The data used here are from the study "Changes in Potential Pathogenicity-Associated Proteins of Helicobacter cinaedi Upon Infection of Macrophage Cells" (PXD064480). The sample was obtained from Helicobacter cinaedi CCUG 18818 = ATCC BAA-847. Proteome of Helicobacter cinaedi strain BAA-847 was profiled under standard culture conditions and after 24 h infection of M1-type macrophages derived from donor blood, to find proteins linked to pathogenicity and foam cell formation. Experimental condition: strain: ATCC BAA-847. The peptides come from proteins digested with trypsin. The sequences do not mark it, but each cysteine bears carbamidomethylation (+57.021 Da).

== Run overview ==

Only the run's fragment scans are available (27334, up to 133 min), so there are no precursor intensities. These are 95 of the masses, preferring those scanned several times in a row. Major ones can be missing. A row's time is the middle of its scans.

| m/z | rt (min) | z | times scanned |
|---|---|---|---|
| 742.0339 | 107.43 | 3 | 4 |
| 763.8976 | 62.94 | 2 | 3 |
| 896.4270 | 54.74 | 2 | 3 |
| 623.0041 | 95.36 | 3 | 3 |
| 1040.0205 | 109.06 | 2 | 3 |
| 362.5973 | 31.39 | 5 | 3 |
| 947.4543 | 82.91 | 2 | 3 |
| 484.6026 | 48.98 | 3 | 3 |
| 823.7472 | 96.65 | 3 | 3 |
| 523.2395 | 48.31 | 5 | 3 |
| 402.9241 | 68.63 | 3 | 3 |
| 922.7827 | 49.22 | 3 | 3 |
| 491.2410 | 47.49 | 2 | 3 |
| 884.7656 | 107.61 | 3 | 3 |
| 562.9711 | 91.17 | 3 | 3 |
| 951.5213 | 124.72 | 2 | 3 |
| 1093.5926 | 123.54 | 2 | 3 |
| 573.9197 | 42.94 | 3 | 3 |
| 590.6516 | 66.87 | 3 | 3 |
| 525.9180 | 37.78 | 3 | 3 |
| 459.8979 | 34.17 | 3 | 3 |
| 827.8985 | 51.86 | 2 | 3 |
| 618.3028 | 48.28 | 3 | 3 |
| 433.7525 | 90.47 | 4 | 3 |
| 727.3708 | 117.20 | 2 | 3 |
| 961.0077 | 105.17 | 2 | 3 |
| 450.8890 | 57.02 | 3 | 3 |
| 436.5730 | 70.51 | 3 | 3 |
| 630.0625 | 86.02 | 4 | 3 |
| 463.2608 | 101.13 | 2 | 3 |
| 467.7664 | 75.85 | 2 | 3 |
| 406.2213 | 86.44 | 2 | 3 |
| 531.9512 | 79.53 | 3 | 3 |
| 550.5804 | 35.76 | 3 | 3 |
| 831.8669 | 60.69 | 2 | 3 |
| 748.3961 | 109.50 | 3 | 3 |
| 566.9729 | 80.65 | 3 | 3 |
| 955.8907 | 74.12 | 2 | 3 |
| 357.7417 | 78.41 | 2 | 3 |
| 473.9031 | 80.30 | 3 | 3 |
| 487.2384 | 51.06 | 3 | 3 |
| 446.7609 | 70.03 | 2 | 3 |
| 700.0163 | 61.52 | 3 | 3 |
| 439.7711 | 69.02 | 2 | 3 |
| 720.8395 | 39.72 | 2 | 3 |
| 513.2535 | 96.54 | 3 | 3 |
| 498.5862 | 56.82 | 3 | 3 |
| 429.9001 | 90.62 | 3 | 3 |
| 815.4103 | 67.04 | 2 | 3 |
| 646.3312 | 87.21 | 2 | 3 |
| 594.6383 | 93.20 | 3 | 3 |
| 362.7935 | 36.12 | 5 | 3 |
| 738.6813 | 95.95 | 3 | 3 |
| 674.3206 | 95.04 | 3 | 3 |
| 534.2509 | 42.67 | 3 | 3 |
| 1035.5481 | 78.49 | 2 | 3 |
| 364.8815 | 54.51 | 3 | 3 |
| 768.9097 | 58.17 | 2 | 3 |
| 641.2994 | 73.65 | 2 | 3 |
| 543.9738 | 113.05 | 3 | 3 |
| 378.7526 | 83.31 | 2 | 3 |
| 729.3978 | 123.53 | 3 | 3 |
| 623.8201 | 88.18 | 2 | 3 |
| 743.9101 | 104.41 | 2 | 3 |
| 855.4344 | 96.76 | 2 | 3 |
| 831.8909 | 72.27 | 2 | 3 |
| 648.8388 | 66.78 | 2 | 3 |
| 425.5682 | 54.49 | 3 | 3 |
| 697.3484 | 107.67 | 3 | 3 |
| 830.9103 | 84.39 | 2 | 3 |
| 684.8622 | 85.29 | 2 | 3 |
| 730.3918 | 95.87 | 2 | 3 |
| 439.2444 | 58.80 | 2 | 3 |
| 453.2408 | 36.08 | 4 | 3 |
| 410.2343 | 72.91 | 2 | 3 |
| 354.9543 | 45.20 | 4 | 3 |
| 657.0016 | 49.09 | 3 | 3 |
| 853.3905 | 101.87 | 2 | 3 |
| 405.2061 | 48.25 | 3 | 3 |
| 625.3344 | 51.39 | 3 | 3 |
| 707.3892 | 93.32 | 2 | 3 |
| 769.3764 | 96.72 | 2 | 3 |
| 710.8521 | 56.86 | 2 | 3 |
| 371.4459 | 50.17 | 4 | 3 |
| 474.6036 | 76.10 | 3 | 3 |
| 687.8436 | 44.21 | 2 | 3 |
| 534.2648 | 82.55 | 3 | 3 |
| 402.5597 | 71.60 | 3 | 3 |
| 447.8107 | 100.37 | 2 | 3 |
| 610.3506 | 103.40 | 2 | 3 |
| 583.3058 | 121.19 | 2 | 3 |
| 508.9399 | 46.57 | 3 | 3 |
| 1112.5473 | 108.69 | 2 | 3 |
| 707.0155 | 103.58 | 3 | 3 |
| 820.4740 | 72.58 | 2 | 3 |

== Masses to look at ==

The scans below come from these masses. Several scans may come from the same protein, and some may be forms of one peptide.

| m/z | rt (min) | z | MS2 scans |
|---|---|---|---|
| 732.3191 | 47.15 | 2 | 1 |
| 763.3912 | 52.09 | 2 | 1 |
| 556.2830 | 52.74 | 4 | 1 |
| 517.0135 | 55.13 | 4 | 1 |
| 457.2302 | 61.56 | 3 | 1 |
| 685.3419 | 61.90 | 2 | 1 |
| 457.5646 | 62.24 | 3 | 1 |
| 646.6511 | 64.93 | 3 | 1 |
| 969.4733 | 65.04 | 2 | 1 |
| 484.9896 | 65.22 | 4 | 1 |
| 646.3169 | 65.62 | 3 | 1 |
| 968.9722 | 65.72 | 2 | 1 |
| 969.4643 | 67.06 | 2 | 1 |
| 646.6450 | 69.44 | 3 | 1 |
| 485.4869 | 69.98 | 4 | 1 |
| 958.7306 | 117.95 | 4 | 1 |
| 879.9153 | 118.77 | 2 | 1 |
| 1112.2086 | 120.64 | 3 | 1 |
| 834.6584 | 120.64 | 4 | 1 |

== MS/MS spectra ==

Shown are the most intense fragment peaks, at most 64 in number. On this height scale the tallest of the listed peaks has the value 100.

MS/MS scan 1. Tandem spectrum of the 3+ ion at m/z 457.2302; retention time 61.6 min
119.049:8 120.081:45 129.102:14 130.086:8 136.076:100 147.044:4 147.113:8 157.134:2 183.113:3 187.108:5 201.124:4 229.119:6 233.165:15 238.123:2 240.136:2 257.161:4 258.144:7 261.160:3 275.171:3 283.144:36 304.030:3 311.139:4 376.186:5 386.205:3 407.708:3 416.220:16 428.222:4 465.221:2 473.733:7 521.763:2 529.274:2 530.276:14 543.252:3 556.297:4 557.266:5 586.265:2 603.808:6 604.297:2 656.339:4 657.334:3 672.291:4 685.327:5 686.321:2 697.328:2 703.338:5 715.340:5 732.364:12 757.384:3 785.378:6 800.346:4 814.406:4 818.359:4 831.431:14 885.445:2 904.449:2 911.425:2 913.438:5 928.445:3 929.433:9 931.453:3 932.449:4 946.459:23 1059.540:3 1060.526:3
Interpreted peaks: 147.113 is y1 +K | 275.171 is y2 +Q | 732.364 is y6 | 831.431 is y7 +V | 416.220 is y7²⁺ | 946.459 is y8 +D | 473.733 is y8²⁺ | 1059.540 is y9 +L | 530.276 is y9²⁺ | 603.808 is y10²⁺ +F | 311.139 is b2 +YF | 129.102 is y1-H2O | 130.086 is y1-NH3 | 257.161 is y2-H2O | 258.144 is y2-NH3 | 386.205 is y3-H2O | 657.334 is y5-H2O | 715.340 is y6-NH3 | 814.406 is y7-NH3 | 407.708 is y7-NH3²⁺ | 928.445 is y8-H2O | 929.433 is y8-NH3 | 465.221 is y8-NH3²⁺ | 521.763 is y9-NH3²⁺ | 283.144 is a2 | 201.124 is internal LD-CO | 229.119 is internal LD | 233.165 is internal FL-CO | 261.160 is internal FL | 376.186 is internal FLD | 428.222 is internal DVGR | 120.081 is imm F | 136.076 is imm Y
Candidates, best first:
1. YFLDVGRDEQK (99%)

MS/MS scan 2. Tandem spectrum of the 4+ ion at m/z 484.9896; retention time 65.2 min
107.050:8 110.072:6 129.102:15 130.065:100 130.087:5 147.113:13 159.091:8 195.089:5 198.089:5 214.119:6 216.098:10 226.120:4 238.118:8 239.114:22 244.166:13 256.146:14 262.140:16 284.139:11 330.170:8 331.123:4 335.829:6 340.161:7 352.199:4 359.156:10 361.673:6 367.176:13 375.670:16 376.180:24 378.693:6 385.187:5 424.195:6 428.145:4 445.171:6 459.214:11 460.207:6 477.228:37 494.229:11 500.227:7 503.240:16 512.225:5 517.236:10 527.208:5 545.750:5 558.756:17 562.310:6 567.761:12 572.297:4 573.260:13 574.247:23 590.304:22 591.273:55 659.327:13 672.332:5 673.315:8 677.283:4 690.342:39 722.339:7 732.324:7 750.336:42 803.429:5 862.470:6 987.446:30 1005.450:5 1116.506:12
Interpreted peaks: 147.113 is y1 +K | 262.140 is y2 +D | 376.180 is y3 +N | 591.273 is y5 +NT | 690.342 is y6 +V | 803.429 is y7 +I | 239.114 is b2 +TH | 340.161 is b3 +T | 590.304 is b5 +HI | 750.336 is b6 +C | 375.670 is b6²⁺ | 424.195 is b7²⁺ +P | 517.236 is b8²⁺ +W | 567.761 is b9²⁺ +T | 129.102 is y1-H2O | 130.087 is y1-NH3 | 359.156 is y3-NH3 | 460.207 is y4-NH3 | 573.260 is y5-H2O | 574.247 is y5-NH3 | 672.332 is y6-H2O | 673.315 is y6-NH3 | 459.214 is b4-H2O | 572.297 is b5-H2O | 732.324 is b6-H2O | 1116.506 is b9-H2O | 558.756 is b9-H2O²⁺ | 722.339 is b12-NH3²⁺ | 562.310 is a5 | 198.089 is internal NT-H2O | 214.119 is internal VN | 216.098 is internal NT | 256.146 is internal PW-CO | 284.139 is internal PW | 331.123 is internal TND | 352.199 is internal THI | 367.176 is internal PWT-H2O | 385.187 is internal PWT | 445.171 is internal NTND | 512.225 is internal THIC | 110.072 is imm H | 159.091 is imm W
Candidates, best first:
1. THTHICPWTIVNTNDK (99%)

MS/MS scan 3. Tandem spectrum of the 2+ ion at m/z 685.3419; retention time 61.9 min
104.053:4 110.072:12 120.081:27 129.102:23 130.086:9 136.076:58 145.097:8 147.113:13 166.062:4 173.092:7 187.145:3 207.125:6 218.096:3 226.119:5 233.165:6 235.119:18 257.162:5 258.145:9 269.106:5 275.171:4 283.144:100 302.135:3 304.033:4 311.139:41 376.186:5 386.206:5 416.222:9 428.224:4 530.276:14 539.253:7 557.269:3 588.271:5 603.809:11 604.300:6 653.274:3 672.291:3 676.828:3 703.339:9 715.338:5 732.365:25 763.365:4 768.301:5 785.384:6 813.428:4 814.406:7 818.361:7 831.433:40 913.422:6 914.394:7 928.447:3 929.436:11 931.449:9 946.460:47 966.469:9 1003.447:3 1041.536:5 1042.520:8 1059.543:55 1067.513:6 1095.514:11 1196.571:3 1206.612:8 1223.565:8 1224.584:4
Same neutral mass as scan 1, in a different charge state and at about the same time. Shared peaks include that scan's y2, y6, y7, y7²⁺, y8, y9, y9²⁺ and y10²⁺.
Interpreted peaks: 147.113 is y1 +K | 275.171 is y2 +Q | 732.365 is y6 | 831.433 is y7 +V | 416.222 is y7²⁺ | 946.460 is y8 +D | 1059.543 is y9 +L | 530.276 is y9²⁺ | 1206.612 is y10 +F | 603.809 is y10²⁺ | 311.139 is b2 +YF | 539.253 is b4 +LD | 966.469 is b8 | 1095.514 is b9 +E | 1223.565 is b10 +Q | 129.102 is y1-H2O | 130.086 is y1-NH3 | 257.162 is y2-H2O | 258.145 is y2-NH3 | 386.206 is y3-H2O | 715.338 is y6-NH3 | 813.428 is y7-H2O | 814.406 is y7-NH3 | 928.447 is y8-H2O | 929.436 is y8-NH3 | 1041.536 is y9-H2O | 1042.520 is y9-NH3 | 283.144 is a2 | 1067.513 is a9 | 676.828 is p-NH3²⁺ | 376.186 is internal FLD | 428.224 is internal DVGR | 120.081 is imm F | 136.076 is imm Y
Candidates, best first:
1. YFLDVGRDEQK (99%)

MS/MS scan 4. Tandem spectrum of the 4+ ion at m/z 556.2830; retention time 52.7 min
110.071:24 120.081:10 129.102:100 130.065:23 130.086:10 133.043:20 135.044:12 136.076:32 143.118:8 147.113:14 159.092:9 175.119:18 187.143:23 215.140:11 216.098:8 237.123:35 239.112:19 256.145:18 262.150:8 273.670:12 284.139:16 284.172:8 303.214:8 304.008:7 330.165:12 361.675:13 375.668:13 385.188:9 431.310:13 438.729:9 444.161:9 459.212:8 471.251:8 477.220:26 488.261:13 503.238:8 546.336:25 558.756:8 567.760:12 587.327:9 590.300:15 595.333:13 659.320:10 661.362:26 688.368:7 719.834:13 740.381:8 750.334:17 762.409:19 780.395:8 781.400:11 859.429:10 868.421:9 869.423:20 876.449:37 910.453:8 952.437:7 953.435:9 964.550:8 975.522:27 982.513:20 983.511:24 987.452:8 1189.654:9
Compared with scan 2, this peptide measures about 285.17 Da heavier. Recurring here: that scan's b2, b5, b6, b6²⁺ and b9²⁺. Moved by the same mass: that scan's y3 to 661.362 (y5 here), y5 to 876.449 (y7 here), y6 to 975.522 (y8 here).
Interpreted peaks: 175.119 is y1 +R | 303.214 is y2 +K | 431.310 is y3 +K | 546.336 is y4 +D | 273.670 is y4²⁺ | 661.362 is y5 +N[+0.9840] | 762.409 is y6 +T | 876.449 is y7 +N | 438.729 is y7²⁺ | 975.522 is y8 +V | 488.261 is y8²⁺ | 1189.654 is y10 +TI | 595.333 is y10²⁺ | 688.368 is y11²⁺ +W | 239.112 is b2 +TH | 477.220 is b4 +TH | 590.300 is b5 +I | 750.334 is b6 +C | 375.668 is b6²⁺ | 567.760 is b9²⁺ +PWT | 859.429 is y7-NH3 | 983.511 is y16-H2O²⁺ | 459.212 is b4-H2O | 558.756 is b9-H2O²⁺ | 187.143 is internal TI-CO | 215.140 is internal TI | 216.098 is internal NT | 256.145 is internal PW-CO | 284.139 is internal PW | 385.188 is internal PWT | 110.071 is imm H | 133.043 is imm C(cam) | 159.092 is imm W
Candidates, best first:
1. THTHICPWTIVNTN[+0.9840]DKKR (99%)

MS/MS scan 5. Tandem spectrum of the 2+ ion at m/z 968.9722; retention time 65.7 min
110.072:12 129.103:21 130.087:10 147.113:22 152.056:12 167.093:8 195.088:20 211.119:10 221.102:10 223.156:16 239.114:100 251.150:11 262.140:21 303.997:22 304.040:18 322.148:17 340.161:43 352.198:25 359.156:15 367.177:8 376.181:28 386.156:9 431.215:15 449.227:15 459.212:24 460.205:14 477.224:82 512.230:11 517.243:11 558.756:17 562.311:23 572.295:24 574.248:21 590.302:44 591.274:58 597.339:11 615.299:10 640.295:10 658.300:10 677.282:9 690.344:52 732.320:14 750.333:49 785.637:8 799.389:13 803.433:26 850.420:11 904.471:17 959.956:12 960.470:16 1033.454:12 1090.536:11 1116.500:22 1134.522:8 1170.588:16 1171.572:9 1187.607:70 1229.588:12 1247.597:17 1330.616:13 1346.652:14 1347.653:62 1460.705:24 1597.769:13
Same neutral mass as scan 2, at another charge. Recurring here: that scan's b6, b8²⁺, y1, y2, y3, y5, y6 and y7.
Interpreted peaks: 147.113 is y1 +K | 262.140 is y2 +D | 376.181 is y3 +N | 591.274 is y5 +NT | 690.344 is y6 +V | 803.433 is y7 +I | 904.471 is y8 +T | 1090.536 is y9 +W | 1187.607 is y10 +P | 1347.653 is y11 +C | 1597.769 is y13 +HI | 799.389 is y13²⁺ | 239.114 is b2 +TH | 340.161 is b3 +T | 477.224 is b4 +H | 590.302 is b5 +I | 750.333 is b6 +C | 1033.454 is b8 +PW | 517.243 is b8²⁺ | 1134.522 is b9 +T | 1247.597 is b10 +I | 1346.652 is b11 +V | 1460.705 is b12 +N | 129.103 is y1-H2O | 130.087 is y1-NH3 | 359.156 is y3-NH3 | 460.205 is y4-NH3 | 574.248 is y5-NH3 | 1170.588 is y10-NH3 | 1330.616 is y11-NH3 | 221.102 is b2-H2O | 322.148 is b3-H2O | 459.212 is b4-H2O | 572.295 is b5-H2O | 732.320 is b6-H2O | 1116.500 is b9-H2O | 558.756 is b9-H2O²⁺ | 1229.588 is b10-H2O | 615.299 is b10-H2O²⁺ | 211.119 is a2 | 449.227 is a4 | 562.311 is a5 | 959.956 is p-H2O²⁺ | 960.470 is p-NH3²⁺ | 223.156 is internal HI-CO | 251.150 is internal HI | 352.198 is internal THI | 512.230 is internal THIC | 597.339 is internal PWTIV | 110.072 is imm H
Candidates, best first:
1. THTHICPWTIVNTNDK (99%)

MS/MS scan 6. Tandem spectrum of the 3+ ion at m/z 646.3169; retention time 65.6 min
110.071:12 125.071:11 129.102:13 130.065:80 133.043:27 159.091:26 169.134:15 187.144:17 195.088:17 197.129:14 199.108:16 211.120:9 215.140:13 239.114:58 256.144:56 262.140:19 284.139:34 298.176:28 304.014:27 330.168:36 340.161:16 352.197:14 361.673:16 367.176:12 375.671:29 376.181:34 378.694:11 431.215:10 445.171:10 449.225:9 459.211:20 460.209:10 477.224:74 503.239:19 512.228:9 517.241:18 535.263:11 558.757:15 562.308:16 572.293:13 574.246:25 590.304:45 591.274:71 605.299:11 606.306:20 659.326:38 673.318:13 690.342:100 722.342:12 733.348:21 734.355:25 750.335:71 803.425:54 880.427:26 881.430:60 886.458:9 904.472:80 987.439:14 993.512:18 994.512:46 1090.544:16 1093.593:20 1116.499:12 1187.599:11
Same neutral mass as scan 2, at another charge and at about the same time. Shared peaks include scan 2's b6, b6²⁺, b8²⁺, y2, y3, y5, y6 and y7.
Interpreted peaks: 262.140 is y2 +DK | 376.181 is y3 +N | 591.274 is y5 +NT | 690.342 is y6 +V | 803.425 is y7 +I | 904.472 is y8 +T | 1090.544 is y9 +W | 1187.599 is y10 +P | 239.114 is b2 +TH | 340.161 is b3 +T | 477.224 is b4 +H | 590.304 is b5 +I | 750.335 is b6 +C | 375.671 is b6²⁺ | 517.241 is b8²⁺ +PW | 129.102 is y1-H2O | 460.209 is y4-NH3 | 574.246 is y5-NH3 | 673.318 is y6-NH3 | 886.458 is y8-H2O | 459.211 is b4-H2O | 572.293 is b5-H2O | 1116.499 is b9-H2O | 558.757 is b9-H2O²⁺ | 722.342 is b12-NH3²⁺ | 211.120 is a2 | 449.225 is a4 | 562.308 is a5 | 187.144 is internal TI-CO | 197.129 is internal TI-H2O | 215.140 is internal TI | 256.144 is internal PW-CO | 284.139 is internal PW | 352.197 is internal THI | 512.228 is internal THIC | 110.071 is imm H | 133.043 is imm C(cam) | 159.091 is imm W
Candidates, best first:
1. THTHICPWTIVNTNDK (99%)

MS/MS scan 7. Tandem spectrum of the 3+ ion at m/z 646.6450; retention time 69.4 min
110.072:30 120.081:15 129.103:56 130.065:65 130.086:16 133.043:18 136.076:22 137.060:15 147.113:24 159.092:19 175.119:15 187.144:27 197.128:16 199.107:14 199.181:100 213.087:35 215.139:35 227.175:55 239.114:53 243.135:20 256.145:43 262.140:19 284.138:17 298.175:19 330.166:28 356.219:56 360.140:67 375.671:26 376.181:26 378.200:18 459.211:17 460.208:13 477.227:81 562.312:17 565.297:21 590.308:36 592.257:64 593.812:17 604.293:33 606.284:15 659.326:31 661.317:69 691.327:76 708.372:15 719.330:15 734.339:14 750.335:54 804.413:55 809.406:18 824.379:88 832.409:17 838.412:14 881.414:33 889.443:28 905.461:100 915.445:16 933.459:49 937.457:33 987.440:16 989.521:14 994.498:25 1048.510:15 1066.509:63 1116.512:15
Compared with scan 5, this peptide measures about 0.98 Da heavier. Recurring here: that scan's b2, b4, b5, b6, y1, y2 and y3. Moved by the same mass: that scan's y5 to 592.257, y6 to 691.327, y7 to 804.413, y8 to 905.461.
Interpreted peaks: 147.113 is y1 +K | 262.140 is y2 +D | 376.181 is y3 +N | 592.257 is y5 +N[+0.9840]T | 691.327 is y6 +V | 804.413 is y7 +I | 905.461 is y8 +T | 239.114 is b2 +TH | 477.227 is b4 +TH | 590.308 is b5 +I | 750.335 is b6 +C | 375.671 is b6²⁺ | 129.103 is y1-H2O | 130.086 is y1-NH3 | 460.208 is y4-NH3 | 459.211 is b4-H2O | 1116.512 is b9-H2O | 562.312 is a5 | 110.072 is imm H | 133.043 is imm C(cam) | 159.092 is imm W
Candidates, best first:
1. THTHICPWTIVN[+0.9840]TNDK (95%)

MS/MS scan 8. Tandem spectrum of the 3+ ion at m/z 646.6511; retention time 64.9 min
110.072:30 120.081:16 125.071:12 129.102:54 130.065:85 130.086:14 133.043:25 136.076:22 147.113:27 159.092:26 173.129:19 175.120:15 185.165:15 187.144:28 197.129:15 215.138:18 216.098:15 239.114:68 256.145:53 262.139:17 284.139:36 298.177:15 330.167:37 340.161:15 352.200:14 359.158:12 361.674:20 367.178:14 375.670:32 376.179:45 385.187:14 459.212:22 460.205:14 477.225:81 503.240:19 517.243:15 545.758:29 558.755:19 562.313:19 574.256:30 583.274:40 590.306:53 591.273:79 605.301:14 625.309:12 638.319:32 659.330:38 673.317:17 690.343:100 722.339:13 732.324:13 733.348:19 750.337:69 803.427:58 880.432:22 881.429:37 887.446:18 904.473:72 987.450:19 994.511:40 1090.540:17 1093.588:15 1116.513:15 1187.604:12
Interpreted peaks: 147.113 is y1 +K | 262.139 is y2 +D | 376.179 is y3 +N | 591.273 is y5 +NT | 690.343 is y6 +V | 803.427 is y7 +I | 904.473 is y8 +T | 1090.540 is y9 +W | 1187.604 is y10 +P | 239.114 is b2 +TH | 340.161 is b3 +T | 477.225 is b4 +H | 590.306 is b5 +I | 750.337 is b6 +C | 375.670 is b6²⁺ | 517.243 is b8²⁺ +PW | 129.102 is y1-H2O | 130.086 is y1-NH3 | 359.158 is y3-NH3 | 460.205 is y4-NH3 | 673.317 is y6-NH3 | 887.446 is y8-NH3 | 459.212 is b4-H2O | 732.324 is b6-H2O | 1116.513 is b9-H2O | 558.755 is b9-H2O²⁺ | 722.339 is b12-NH3²⁺ | 562.313 is a5 | 187.144 is internal TI-CO | 197.129 is internal TI-H2O | 215.138 is internal TI | 216.098 is internal NT | 256.145 is internal PW-CO | 284.139 is internal PW | 352.200 is internal THI | 367.178 is internal PWT-H2O | 385.187 is internal PWT | 110.072 is imm H | 133.043 is imm C(cam) | 159.092 is imm W
Candidates, best first:
1. THTHICPWTIVNTNDK isolated at M+1 (99%)

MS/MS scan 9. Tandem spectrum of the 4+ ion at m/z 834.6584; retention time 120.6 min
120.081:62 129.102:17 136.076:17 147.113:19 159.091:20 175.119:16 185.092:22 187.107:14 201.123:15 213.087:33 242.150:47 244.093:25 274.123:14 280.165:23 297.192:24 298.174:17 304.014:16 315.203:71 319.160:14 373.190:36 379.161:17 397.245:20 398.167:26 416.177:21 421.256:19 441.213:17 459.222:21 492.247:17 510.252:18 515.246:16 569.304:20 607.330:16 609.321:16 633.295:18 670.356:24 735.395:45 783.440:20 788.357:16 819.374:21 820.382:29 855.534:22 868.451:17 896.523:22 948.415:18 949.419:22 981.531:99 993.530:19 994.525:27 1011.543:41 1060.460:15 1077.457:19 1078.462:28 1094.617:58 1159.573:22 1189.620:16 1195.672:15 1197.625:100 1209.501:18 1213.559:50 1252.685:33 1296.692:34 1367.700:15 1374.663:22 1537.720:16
Interpreted peaks: 147.113 is y1 +K | 315.203 is y3 +PA | 868.451 is y8 | 1159.573 is y10 +YQ | 1374.663 is y12 +SQ | 1537.720 is y13 +Y | 244.093 is b2 +DQ | 416.177 is b4 +TA | 515.246 is b5 +V | 788.357 is b7 +CL | 129.102 is y1-H2O | 201.123 is y2-NH3 | 297.192 is y3-H2O | 298.174 is y3-NH3 | 398.167 is b4-H2O | 373.190 is internal VCL | 379.161 is internal YSQ | 397.245 is internal PSIV | 510.252 is internal PDPSI | 609.321 is internal PDPSIV | 136.076 is imm Y | 159.091 is imm W
Candidates, best first:
1. DQTAVCLLPDPSIVWTYSQYQSTHLDPAK isolated at M+2 (90%)

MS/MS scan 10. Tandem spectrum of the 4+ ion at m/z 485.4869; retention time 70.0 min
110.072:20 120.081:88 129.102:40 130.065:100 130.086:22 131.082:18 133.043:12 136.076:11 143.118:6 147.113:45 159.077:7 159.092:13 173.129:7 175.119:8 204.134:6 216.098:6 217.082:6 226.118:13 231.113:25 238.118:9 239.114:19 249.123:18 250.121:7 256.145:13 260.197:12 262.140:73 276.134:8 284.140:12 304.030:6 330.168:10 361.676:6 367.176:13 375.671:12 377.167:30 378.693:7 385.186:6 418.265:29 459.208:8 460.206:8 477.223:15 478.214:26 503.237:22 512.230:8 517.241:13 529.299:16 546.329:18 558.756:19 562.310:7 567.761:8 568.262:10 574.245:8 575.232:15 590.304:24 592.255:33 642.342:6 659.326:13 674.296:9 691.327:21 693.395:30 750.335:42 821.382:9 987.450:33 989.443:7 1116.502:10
Interpreted peaks: 147.113 is y1 +K | 262.140 is y2 +D | 377.167 is y3 +N[+0.9840] | 478.214 is y4 +T | 592.255 is y5 +N | 691.327 is y6 +V | 239.114 is b2 +TH | 477.223 is b4 +TH | 590.304 is b5 +I | 750.335 is b6 +C | 375.671 is b6²⁺ | 517.241 is b8²⁺ +PW | 567.761 is b9²⁺ +T | 129.102 is y1-H2O | 130.086 is y1-NH3 | 460.206 is y4-H2O | 574.245 is y5-H2O | 575.232 is y5-NH3 | 674.296 is y6-NH3 | 459.208 is b4-H2O | 1116.502 is b9-H2O | 558.756 is b9-H2O²⁺ | 562.310 is a5 | 216.098 is internal NT | 217.082 is internal TN[+0.9840] | 256.145 is internal PW-CO | 284.140 is internal PW | 367.176 is internal PWT-H2O | 385.186 is internal PWT | 512.230 is internal THIC | 110.072 is imm H | 133.043 is imm C(cam) | 159.092 is imm W | 568.262 is b9²⁺+i
Candidates, best first:
1. THTHICPWTIVNTN[+0.9840]DK isolated at M+1 (90%)

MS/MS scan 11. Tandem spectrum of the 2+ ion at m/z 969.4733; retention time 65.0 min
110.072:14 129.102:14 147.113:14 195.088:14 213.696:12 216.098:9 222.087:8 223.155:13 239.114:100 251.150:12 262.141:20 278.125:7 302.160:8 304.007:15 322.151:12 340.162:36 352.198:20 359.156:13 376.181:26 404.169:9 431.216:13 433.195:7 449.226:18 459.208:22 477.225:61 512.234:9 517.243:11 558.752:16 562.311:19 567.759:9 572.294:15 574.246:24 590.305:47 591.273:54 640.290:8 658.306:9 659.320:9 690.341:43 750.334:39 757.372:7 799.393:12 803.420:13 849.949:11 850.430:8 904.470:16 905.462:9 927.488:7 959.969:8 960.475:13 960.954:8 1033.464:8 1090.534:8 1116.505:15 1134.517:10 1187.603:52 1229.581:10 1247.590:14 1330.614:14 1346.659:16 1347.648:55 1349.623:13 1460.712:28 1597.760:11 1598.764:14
Interpreted peaks: 147.113 is y1 +K | 262.141 is y2 +D | 376.181 is y3 +N | 591.273 is y5 +NT | 690.341 is y6 +V | 803.420 is y7 +I | 904.470 is y8 +T | 1090.534 is y9 +W | 1187.603 is y10 +P | 1347.648 is y11 +C | 1597.760 is y13 +HI | 799.393 is y13²⁺ | 239.114 is b2 +TH | 340.162 is b3 +T | 477.225 is b4 +H | 590.305 is b5 +I | 750.334 is b6 +C | 1033.464 is b8 +PW | 517.243 is b8²⁺ | 1134.517 is b9 +T | 567.759 is b9²⁺ | 1247.590 is b10 +I | 1346.659 is b11 +V | 1460.712 is b12 +N | 129.102 is y1-H2O | 359.156 is y3-NH3 | 574.246 is y5-NH3 | 1330.614 is y11-NH3 | 322.151 is b3-H2O | 459.208 is b4-H2O | 572.294 is b5-H2O | 1116.505 is b9-H2O | 558.752 is b9-H2O²⁺ | 1229.581 is b10-H2O | 449.226 is a4 | 562.311 is a5 | 959.969 is p-H2O²⁺ | 216.098 is internal NT | 223.155 is internal HI-CO | 251.150 is internal HI | 352.198 is internal THI | 110.072 is imm H | 960.475 is p-H2O²⁺+i | 1598.764 is y13+i
Candidates, best first:
1. THTHICPWTIVNTNDK isolated at M+1 (99%)

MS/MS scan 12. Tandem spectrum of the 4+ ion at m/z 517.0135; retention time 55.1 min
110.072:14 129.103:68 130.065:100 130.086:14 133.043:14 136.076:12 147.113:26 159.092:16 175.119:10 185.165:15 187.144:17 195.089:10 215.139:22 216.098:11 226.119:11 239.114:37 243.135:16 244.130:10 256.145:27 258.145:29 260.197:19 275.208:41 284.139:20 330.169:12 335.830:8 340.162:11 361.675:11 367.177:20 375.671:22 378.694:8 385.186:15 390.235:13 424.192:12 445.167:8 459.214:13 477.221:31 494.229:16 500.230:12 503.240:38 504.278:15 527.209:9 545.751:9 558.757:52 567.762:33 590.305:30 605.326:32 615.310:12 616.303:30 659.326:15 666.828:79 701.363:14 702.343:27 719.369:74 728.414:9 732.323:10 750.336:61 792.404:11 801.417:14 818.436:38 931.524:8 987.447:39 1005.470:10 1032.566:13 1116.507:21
Compared with scan 5, this peptide measures about 128.10 Da heavier. Shared peaks include scan 5's b2, b3, b4, b5, b6 and y1. Shifted by that mass: scan 5's y2 to 390.235 (y3 here), y3 to 504.278 (y4 here), y5 to 719.369 (y6 here), y6 to 818.436 (y7 here), y7 to 931.524 (y8 here).
Interpreted peaks: 147.113 is y1 +K | 275.208 is y2 +K | 390.235 is y3 +D | 504.278 is y4 +N | 605.326 is y5 +T | 719.369 is y6 +N | 818.436 is y7 +V | 931.524 is y8 +I | 1032.566 is y9 +T | 239.114 is b2 +TH | 340.162 is b3 +T | 477.221 is b4 +H | 590.305 is b5 +I | 750.336 is b6 +C | 375.671 is b6²⁺ | 567.762 is b9²⁺ +PWT | 129.103 is y1-H2O | 130.086 is y1-NH3 | 244.130 is y4-NH3²⁺ | 701.363 is y6-H2O | 702.343 is y6-NH3 | 801.417 is y7-NH3 | 459.214 is b4-H2O | 732.323 is b6-H2O | 1116.507 is b9-H2O | 558.757 is b9-H2O²⁺ | 187.144 is internal TI-CO | 215.139 is internal TI | 216.098 is internal NT | 256.145 is internal PW-CO | 284.139 is internal PW | 367.177 is internal PWT-H2O | 385.186 is internal PWT | 445.167 is internal NTND | 110.072 is imm H | 133.043 is imm C(cam) | 159.092 is imm W
Candidates, best first:
1. THTHICPWTIVNTNDKK (99%)

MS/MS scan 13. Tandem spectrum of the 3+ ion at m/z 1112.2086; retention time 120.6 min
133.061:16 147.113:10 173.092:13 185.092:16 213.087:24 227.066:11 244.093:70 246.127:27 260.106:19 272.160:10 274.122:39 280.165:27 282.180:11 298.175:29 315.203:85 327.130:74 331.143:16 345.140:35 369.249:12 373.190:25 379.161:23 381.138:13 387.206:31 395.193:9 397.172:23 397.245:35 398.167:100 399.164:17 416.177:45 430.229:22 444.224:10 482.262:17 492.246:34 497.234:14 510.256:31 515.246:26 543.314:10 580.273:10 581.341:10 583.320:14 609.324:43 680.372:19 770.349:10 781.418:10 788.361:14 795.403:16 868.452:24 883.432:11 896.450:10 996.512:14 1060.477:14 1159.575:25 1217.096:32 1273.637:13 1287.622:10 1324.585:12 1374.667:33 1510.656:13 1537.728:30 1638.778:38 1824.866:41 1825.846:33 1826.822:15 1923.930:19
Interpreted peaks: 147.113 is y1 +K | 315.203 is y3 +PA | 430.229 is y4 +D | 543.314 is y5 +L | 272.160 is y5²⁺ | 680.372 is y6 +H | 781.418 is y7 +T | 868.452 is y8 +S | 996.512 is y9 +Q | 1159.575 is y10 +Y | 1287.622 is y11 +Q | 1374.667 is y12 +S | 1537.728 is y13 +Y | 1638.778 is y14 +T | 1824.866 is y15 +W | 1923.930 is y16 +V | 1217.096 is y21²⁺ | 1273.637 is y22²⁺ +L | 244.093 is b2 +DQ | 345.140 is b3 +T | 416.177 is b4 +A | 515.246 is b5 +V | 788.361 is b7 +CL | 298.175 is y3-NH3 | 227.066 is b2-NH3 | 327.130 is b3-H2O | 398.167 is b4-H2O | 497.234 is b5-H2O | 770.349 is b7-H2O | 883.432 is b8-H2O | 173.092 is internal TA | 185.092 is internal PS | 213.087 is internal PD | 246.127 is internal CL-CO | 260.106 is internal VC | 274.122 is internal CL | 331.143 is internal AVC | 373.190 is internal VCL | 379.161 is internal YSQ | 387.206 is internal CLL | 397.172 is internal PDPS | 397.245 is internal PSIV | 444.224 is internal AVCL | 510.256 is internal PDPSI | 583.320 is internal PSIVW | 609.324 is internal PDPSIV
Candidates, best first:
1. DQTAVCLLPDPSIVWTYSQYQSTHLDPAK isolated at M+1 (99%)

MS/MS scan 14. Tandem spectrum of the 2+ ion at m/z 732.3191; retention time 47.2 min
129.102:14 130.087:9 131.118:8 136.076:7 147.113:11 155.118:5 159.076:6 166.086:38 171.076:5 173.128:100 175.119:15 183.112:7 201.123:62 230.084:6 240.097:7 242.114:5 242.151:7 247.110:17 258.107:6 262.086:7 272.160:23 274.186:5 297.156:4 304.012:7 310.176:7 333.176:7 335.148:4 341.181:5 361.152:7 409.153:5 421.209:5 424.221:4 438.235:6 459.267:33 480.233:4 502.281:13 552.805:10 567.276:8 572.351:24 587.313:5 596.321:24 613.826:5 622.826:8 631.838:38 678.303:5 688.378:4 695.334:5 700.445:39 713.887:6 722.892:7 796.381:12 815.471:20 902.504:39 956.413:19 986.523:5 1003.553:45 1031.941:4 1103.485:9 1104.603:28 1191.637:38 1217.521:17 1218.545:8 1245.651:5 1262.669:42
Interpreted peaks: 147.113 is y1 +K | 310.176 is y2 +Y | 438.235 is y3 +Q | 567.276 is y4 +E | 695.334 is y5 +Q | 796.381 is y6 +T | 956.413 is y7 +C | 1103.485 is y8 +F | 1217.521 is y9 +N | 247.110 is b2 +VM[+15.9949] | 361.152 is b3 +N | 129.102 is y1-H2O | 130.087 is y1-NH3 | 421.209 is y3-NH3 | 678.303 is y5-NH3 | 183.112 is b2-CH4SO | 297.156 is b3-CH4SO | 136.076 is imm Y
Candidates, best first:
1. VM[+15.9949]NFCTQEQYK (90%)

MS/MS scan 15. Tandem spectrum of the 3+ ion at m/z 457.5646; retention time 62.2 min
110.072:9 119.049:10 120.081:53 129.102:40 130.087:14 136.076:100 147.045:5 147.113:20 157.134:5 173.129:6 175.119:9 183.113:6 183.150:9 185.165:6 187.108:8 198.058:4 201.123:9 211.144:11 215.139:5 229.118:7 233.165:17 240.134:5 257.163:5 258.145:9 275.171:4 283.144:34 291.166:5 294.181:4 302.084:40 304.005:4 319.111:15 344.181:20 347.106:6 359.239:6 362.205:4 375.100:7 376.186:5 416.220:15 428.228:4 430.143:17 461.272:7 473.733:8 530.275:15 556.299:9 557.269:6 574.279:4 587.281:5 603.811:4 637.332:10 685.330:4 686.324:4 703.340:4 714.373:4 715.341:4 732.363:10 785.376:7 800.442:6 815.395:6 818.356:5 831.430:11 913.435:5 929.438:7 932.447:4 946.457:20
Interpreted peaks: 147.113 is y1 +K | 275.171 is y2 +Q | 732.363 is y6 | 831.430 is y7 +V | 416.220 is y7²⁺ | 946.457 is y8 +D | 473.733 is y8²⁺ | 530.275 is y9²⁺ +L | 603.811 is y10²⁺ +F | 129.102 is y1-H2O | 130.087 is y1-NH3 | 257.163 is y2-H2O | 258.145 is y2-NH3 | 715.341 is y6-NH3 | 929.438 is y8-NH3 | 283.144 is a2 | 201.123 is internal LD-CO | 229.118 is internal LD | 376.186 is internal FLD | 428.228 is internal DVGR | 120.081 is imm F | 136.076 is imm Y
Candidates, best first:
1. YFLDVGRDEQK isolated at M+1 (99%)

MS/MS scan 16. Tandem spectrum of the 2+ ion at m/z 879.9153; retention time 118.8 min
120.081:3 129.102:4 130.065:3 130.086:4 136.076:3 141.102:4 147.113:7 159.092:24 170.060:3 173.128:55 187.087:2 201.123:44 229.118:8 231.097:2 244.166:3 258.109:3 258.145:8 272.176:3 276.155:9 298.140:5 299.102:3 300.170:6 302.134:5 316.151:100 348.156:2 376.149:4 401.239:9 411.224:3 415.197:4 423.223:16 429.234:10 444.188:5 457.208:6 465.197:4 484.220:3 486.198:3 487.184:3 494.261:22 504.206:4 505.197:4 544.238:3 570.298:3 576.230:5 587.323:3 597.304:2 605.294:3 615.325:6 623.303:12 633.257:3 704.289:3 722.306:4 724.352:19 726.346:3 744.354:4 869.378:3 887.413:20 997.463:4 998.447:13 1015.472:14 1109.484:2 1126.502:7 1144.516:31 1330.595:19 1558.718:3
Interpreted peaks: 147.113 is y1 +K | 276.155 is y2 +E | 423.223 is y3 +F | 494.261 is y4 +A | 623.303 is y5 +E | 724.352 is y6 +T | 887.413 is y7 +Y | 1015.472 is y8 +Q | 1144.516 is y9 +E | 1330.595 is y10 +W | 1558.718 is y12 +DL | 201.123 is b2 +SL | 316.151 is b3 +D | 429.234 is b4 +L | 744.354 is b6 +WE | 129.102 is y1-H2O | 130.086 is y1-NH3 | 258.145 is y2-H2O | 605.294 is y5-H2O | 997.463 is y8-H2O | 998.447 is y8-NH3 | 1126.502 is y9-H2O | 298.140 is b3-H2O | 411.224 is b4-H2O | 597.304 is b5-H2O | 726.346 is b6-H2O | 173.128 is a2 | 401.239 is a4 | 229.118 is internal LD | 231.097 is internal TE | 258.109 is internal EQ | 272.176 is internal LW-CO | 300.170 is internal LW | 302.134 is internal TEA | 348.156 is internal EAF | 415.197 is internal DLW | 444.188 is internal WEQ | 465.197 is internal YTEA | 544.238 is internal DLWE | 120.081 is imm F | 136.076 is imm Y | 159.092 is imm W
Candidates, best first:
1. SLDLWEQYTEAFEK (99%)

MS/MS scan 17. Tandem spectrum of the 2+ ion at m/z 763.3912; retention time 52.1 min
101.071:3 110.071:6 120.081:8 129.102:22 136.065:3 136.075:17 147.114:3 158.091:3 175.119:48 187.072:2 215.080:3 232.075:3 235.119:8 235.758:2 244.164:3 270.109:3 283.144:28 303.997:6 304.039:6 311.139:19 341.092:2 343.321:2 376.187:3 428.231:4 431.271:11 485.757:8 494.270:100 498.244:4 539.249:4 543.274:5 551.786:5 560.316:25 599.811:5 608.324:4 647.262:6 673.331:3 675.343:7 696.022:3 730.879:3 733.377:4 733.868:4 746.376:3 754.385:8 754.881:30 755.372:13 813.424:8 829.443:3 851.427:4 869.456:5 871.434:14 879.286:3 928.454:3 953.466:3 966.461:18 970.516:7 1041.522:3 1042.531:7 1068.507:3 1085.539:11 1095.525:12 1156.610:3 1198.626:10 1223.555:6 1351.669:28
Against scan 3, this peptide measures about 156.10 Da heavier. Shared peaks include scan 3's b2, b4, b8, b9 and b10. Shifted by that mass, divided by the ion's charge: scan 3's y2 to 431.271 (y3 here), y7²⁺ to 494.270 (y8²⁺ here), y9²⁺ to 608.324 (y10²⁺ here).
Interpreted peaks: 175.119 is y1 +R | 431.271 is y3 +QK | 560.316 is y4 +E | 675.343 is y5 +D | 494.270 is y8²⁺ +VGR | 551.786 is y9²⁺ +D | 608.324 is y10²⁺ +L | 311.139 is b2 +YF | 539.249 is b4 +LD | 851.427 is b7 +VGR | 966.461 is b8 +D | 1095.525 is b9 +E | 1223.555 is b10 +Q | 1351.669 is b11 +K | 158.091 is y1-NH3 | 813.424 is y6-H2O | 871.434 is y7-NH3 | 970.516 is y8-NH3 | 485.757 is y8-NH3²⁺ | 1085.539 is y9-NH3 | 543.274 is y9-NH3²⁺ | 1198.626 is y10-NH3 | 599.811 is y10-NH3²⁺ | 283.144 is a2 | 754.385 is p-H2O²⁺ | 754.881 is p-NH3²⁺ | 376.187 is internal FLD | 101.071 is imm Q | 120.081 is imm F | 136.075 is imm Y
Candidates, best first:
1. YFLDVGRDEQKR (99%)

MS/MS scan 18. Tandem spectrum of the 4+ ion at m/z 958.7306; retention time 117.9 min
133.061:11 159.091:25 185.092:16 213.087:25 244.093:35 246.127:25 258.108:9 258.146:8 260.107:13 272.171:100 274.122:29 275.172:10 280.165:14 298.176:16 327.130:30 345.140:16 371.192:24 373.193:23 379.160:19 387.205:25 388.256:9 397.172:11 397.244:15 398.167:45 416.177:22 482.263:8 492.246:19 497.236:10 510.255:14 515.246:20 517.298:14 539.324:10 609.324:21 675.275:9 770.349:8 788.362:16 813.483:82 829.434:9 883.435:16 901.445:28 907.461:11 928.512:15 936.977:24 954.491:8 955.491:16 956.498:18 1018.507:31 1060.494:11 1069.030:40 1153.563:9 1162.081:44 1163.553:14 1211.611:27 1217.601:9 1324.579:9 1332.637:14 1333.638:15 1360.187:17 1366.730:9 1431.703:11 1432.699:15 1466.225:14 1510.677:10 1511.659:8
Interpreted peaks: 275.172 is y2 +QK | 388.256 is y3 +I | 517.298 is y4 +E | 813.483 is y7 +PAK | 928.512 is y8 +D | 1366.730 is y12 | 829.434 is y14²⁺ +YQ | 936.977 is y16²⁺ +SQ | 1018.507 is y17²⁺ +Y | 1069.030 is y18²⁺ +T | 1162.081 is y19²⁺ +W | 1211.611 is y20²⁺ +V | 1360.187 is y23²⁺ +PSI | 1466.225 is y25²⁺ +PD | 244.093 is b2 +DQ | 345.140 is b3 +T | 416.177 is b4 +A | 515.246 is b5 +V | 675.275 is b6 +C | 788.362 is b7 +L | 901.445 is b8 +L | 258.146 is y2-NH3 | 1153.563 is y19-NH3²⁺ | 327.130 is b3-H2O | 398.167 is b4-H2O | 497.236 is b5-H2O | 770.349 is b7-H2O | 883.435 is b8-H2O | 185.092 is internal PS | 213.087 is internal PD | 246.127 is internal CL-CO | 260.107 is internal VC | 274.122 is internal CL | 280.165 is internal PSI-H2O | 298.176 is internal PSI | 371.192 is internal EIQ | 373.193 is internal VCL | 379.160 is internal YSQ | 387.205 is internal CLL | 397.172 is internal PDPS | 397.244 is internal PSIV | 510.255 is internal PDPSI | 609.324 is internal PDPSIV | 159.091 is imm W
Candidates, best first:
1. DQTAVCLLPDPSIVWTYSQYQSTHLDPAKEIQK (99%)

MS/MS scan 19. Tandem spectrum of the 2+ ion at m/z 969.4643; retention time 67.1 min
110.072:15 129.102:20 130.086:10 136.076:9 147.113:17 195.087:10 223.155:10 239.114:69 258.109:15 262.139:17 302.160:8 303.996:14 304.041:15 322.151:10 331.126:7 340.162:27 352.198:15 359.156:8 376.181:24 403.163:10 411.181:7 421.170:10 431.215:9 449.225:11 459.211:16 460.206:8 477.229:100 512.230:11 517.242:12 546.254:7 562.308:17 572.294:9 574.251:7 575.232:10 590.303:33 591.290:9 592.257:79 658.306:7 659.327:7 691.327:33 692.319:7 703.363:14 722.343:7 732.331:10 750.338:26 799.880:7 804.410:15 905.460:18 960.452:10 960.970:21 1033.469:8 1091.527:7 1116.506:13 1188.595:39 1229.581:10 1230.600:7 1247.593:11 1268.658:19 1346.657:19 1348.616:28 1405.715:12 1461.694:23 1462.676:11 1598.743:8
The same neutral mass as scan 7, at another charge, but 2 min earlier. A modification may sit on another residue here, which would move the fragments between the two sites. The peaks in common include scan 7's b5, b6, y1, y2, y5, y6, y7 and y8.
Interpreted peaks: 147.113 is y1 +K | 262.139 is y2 +D | 592.257 is y5 +NTN[+0.9840] | 691.327 is y6 +V | 804.410 is y7 +I | 905.460 is y8 +T | 1091.527 is y9 +W | 1188.595 is y10 +P | 1348.616 is y11 +C | 1461.694 is y12 +I | 1598.743 is y13 +H | 799.880 is y13²⁺ | 239.114 is b2 +TH | 340.162 is b3 +T | 477.229 is b4 +H | 590.303 is b5 +I | 750.338 is b6 +C | 1033.469 is b8 +PW | 517.242 is b8²⁺ | 1247.593 is b10 +TI | 1346.657 is b11 +V | 129.102 is y1-H2O | 130.086 is y1-NH3 | 359.156 is y3-H2O | 460.206 is y4-H2O | 574.251 is y5-H2O | 575.232 is y5-NH3 | 322.151 is b3-H2O | 459.211 is b4-H2O | 572.294 is b5-H2O | 732.331 is b6-H2O | 1116.506 is b9-H2O | 1229.581 is b10-H2O | 722.343 is b12-NH3²⁺ | 449.225 is a4 | 562.308 is a5 | 960.452 is p-H2O²⁺ | 331.126 is internal NTN[+0.9840] | 352.198 is internal THI | 411.181 is internal HIC | 512.230 is internal THIC | 110.072 is imm H
Candidates, best first:
1. THTHICPWTIVNTN[+0.9840]DK (75%)
2. THTHICPWTIVN[+0.9840]TNDK (10%)

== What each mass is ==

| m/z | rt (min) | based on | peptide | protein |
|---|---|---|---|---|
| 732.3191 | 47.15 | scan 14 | VM[+15.9949]NFCTQEQYK | ppk2 |
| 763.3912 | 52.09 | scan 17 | YFLDVGRDEQKR | ppk2 |
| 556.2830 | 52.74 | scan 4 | THTHICPWTIVNTN[+0.9840]DKKR | ppk2 |
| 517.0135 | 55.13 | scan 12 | THTHICPWTIVNTNDKK | ppk2 |
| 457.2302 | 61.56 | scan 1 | YFLDVGRDEQK | ppk2 |
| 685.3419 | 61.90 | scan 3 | YFLDVGRDEQK | ppk2 |
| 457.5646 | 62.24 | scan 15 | YFLDVGRDEQK isolated at M+1 | ppk2 |
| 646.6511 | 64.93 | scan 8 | THTHICPWTIVNTNDK isolated at M+1 | ppk2 |
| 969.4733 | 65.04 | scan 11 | THTHICPWTIVNTNDK isolated at M+1 | ppk2 |
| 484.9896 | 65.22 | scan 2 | THTHICPWTIVNTNDK | ppk2 |
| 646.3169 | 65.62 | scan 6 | THTHICPWTIVNTNDK | ppk2 |
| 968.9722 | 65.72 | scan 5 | THTHICPWTIVNTNDK | ppk2 |
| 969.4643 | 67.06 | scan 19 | THTHICPWTIVNTN[+0.9840]DK (site uncertain) | ppk2 |
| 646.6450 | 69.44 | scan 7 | THTHICPWTIVN[+0.9840]TNDK | ppk2 |
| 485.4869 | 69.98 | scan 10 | THTHICPWTIVNTN[+0.9840]DK isolated at M+1 | ppk2 |
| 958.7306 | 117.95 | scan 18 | DQTAVCLLPDPSIVWTYSQYQSTHLDPAKEIQK | ppk2 |
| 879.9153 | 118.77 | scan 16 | SLDLWEQYTEAFEK | ppk2 |
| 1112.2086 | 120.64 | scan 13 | DQTAVCLLPDPSIVWTYSQYQSTHLDPAK isolated at M+1 | ppk2 |
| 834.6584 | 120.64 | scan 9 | DQTAVCLLPDPSIVWTYSQYQSTHLDPAK isolated at M+2 | ppk2 |

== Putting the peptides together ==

- Scans 1, 2, 3, 4, 5, 6, 7, 8, 9, 10, 11, 12, 13, 14, 15, 16, 17, 18 and 19: 9 peptides of ADP/GDP-polyphosphate phosphotransferase (ppk2, A0AAI8MHA8). These scans cover residues 134-144, 167-178, 200-213, 218-235 and 254-286 of its 359 residues.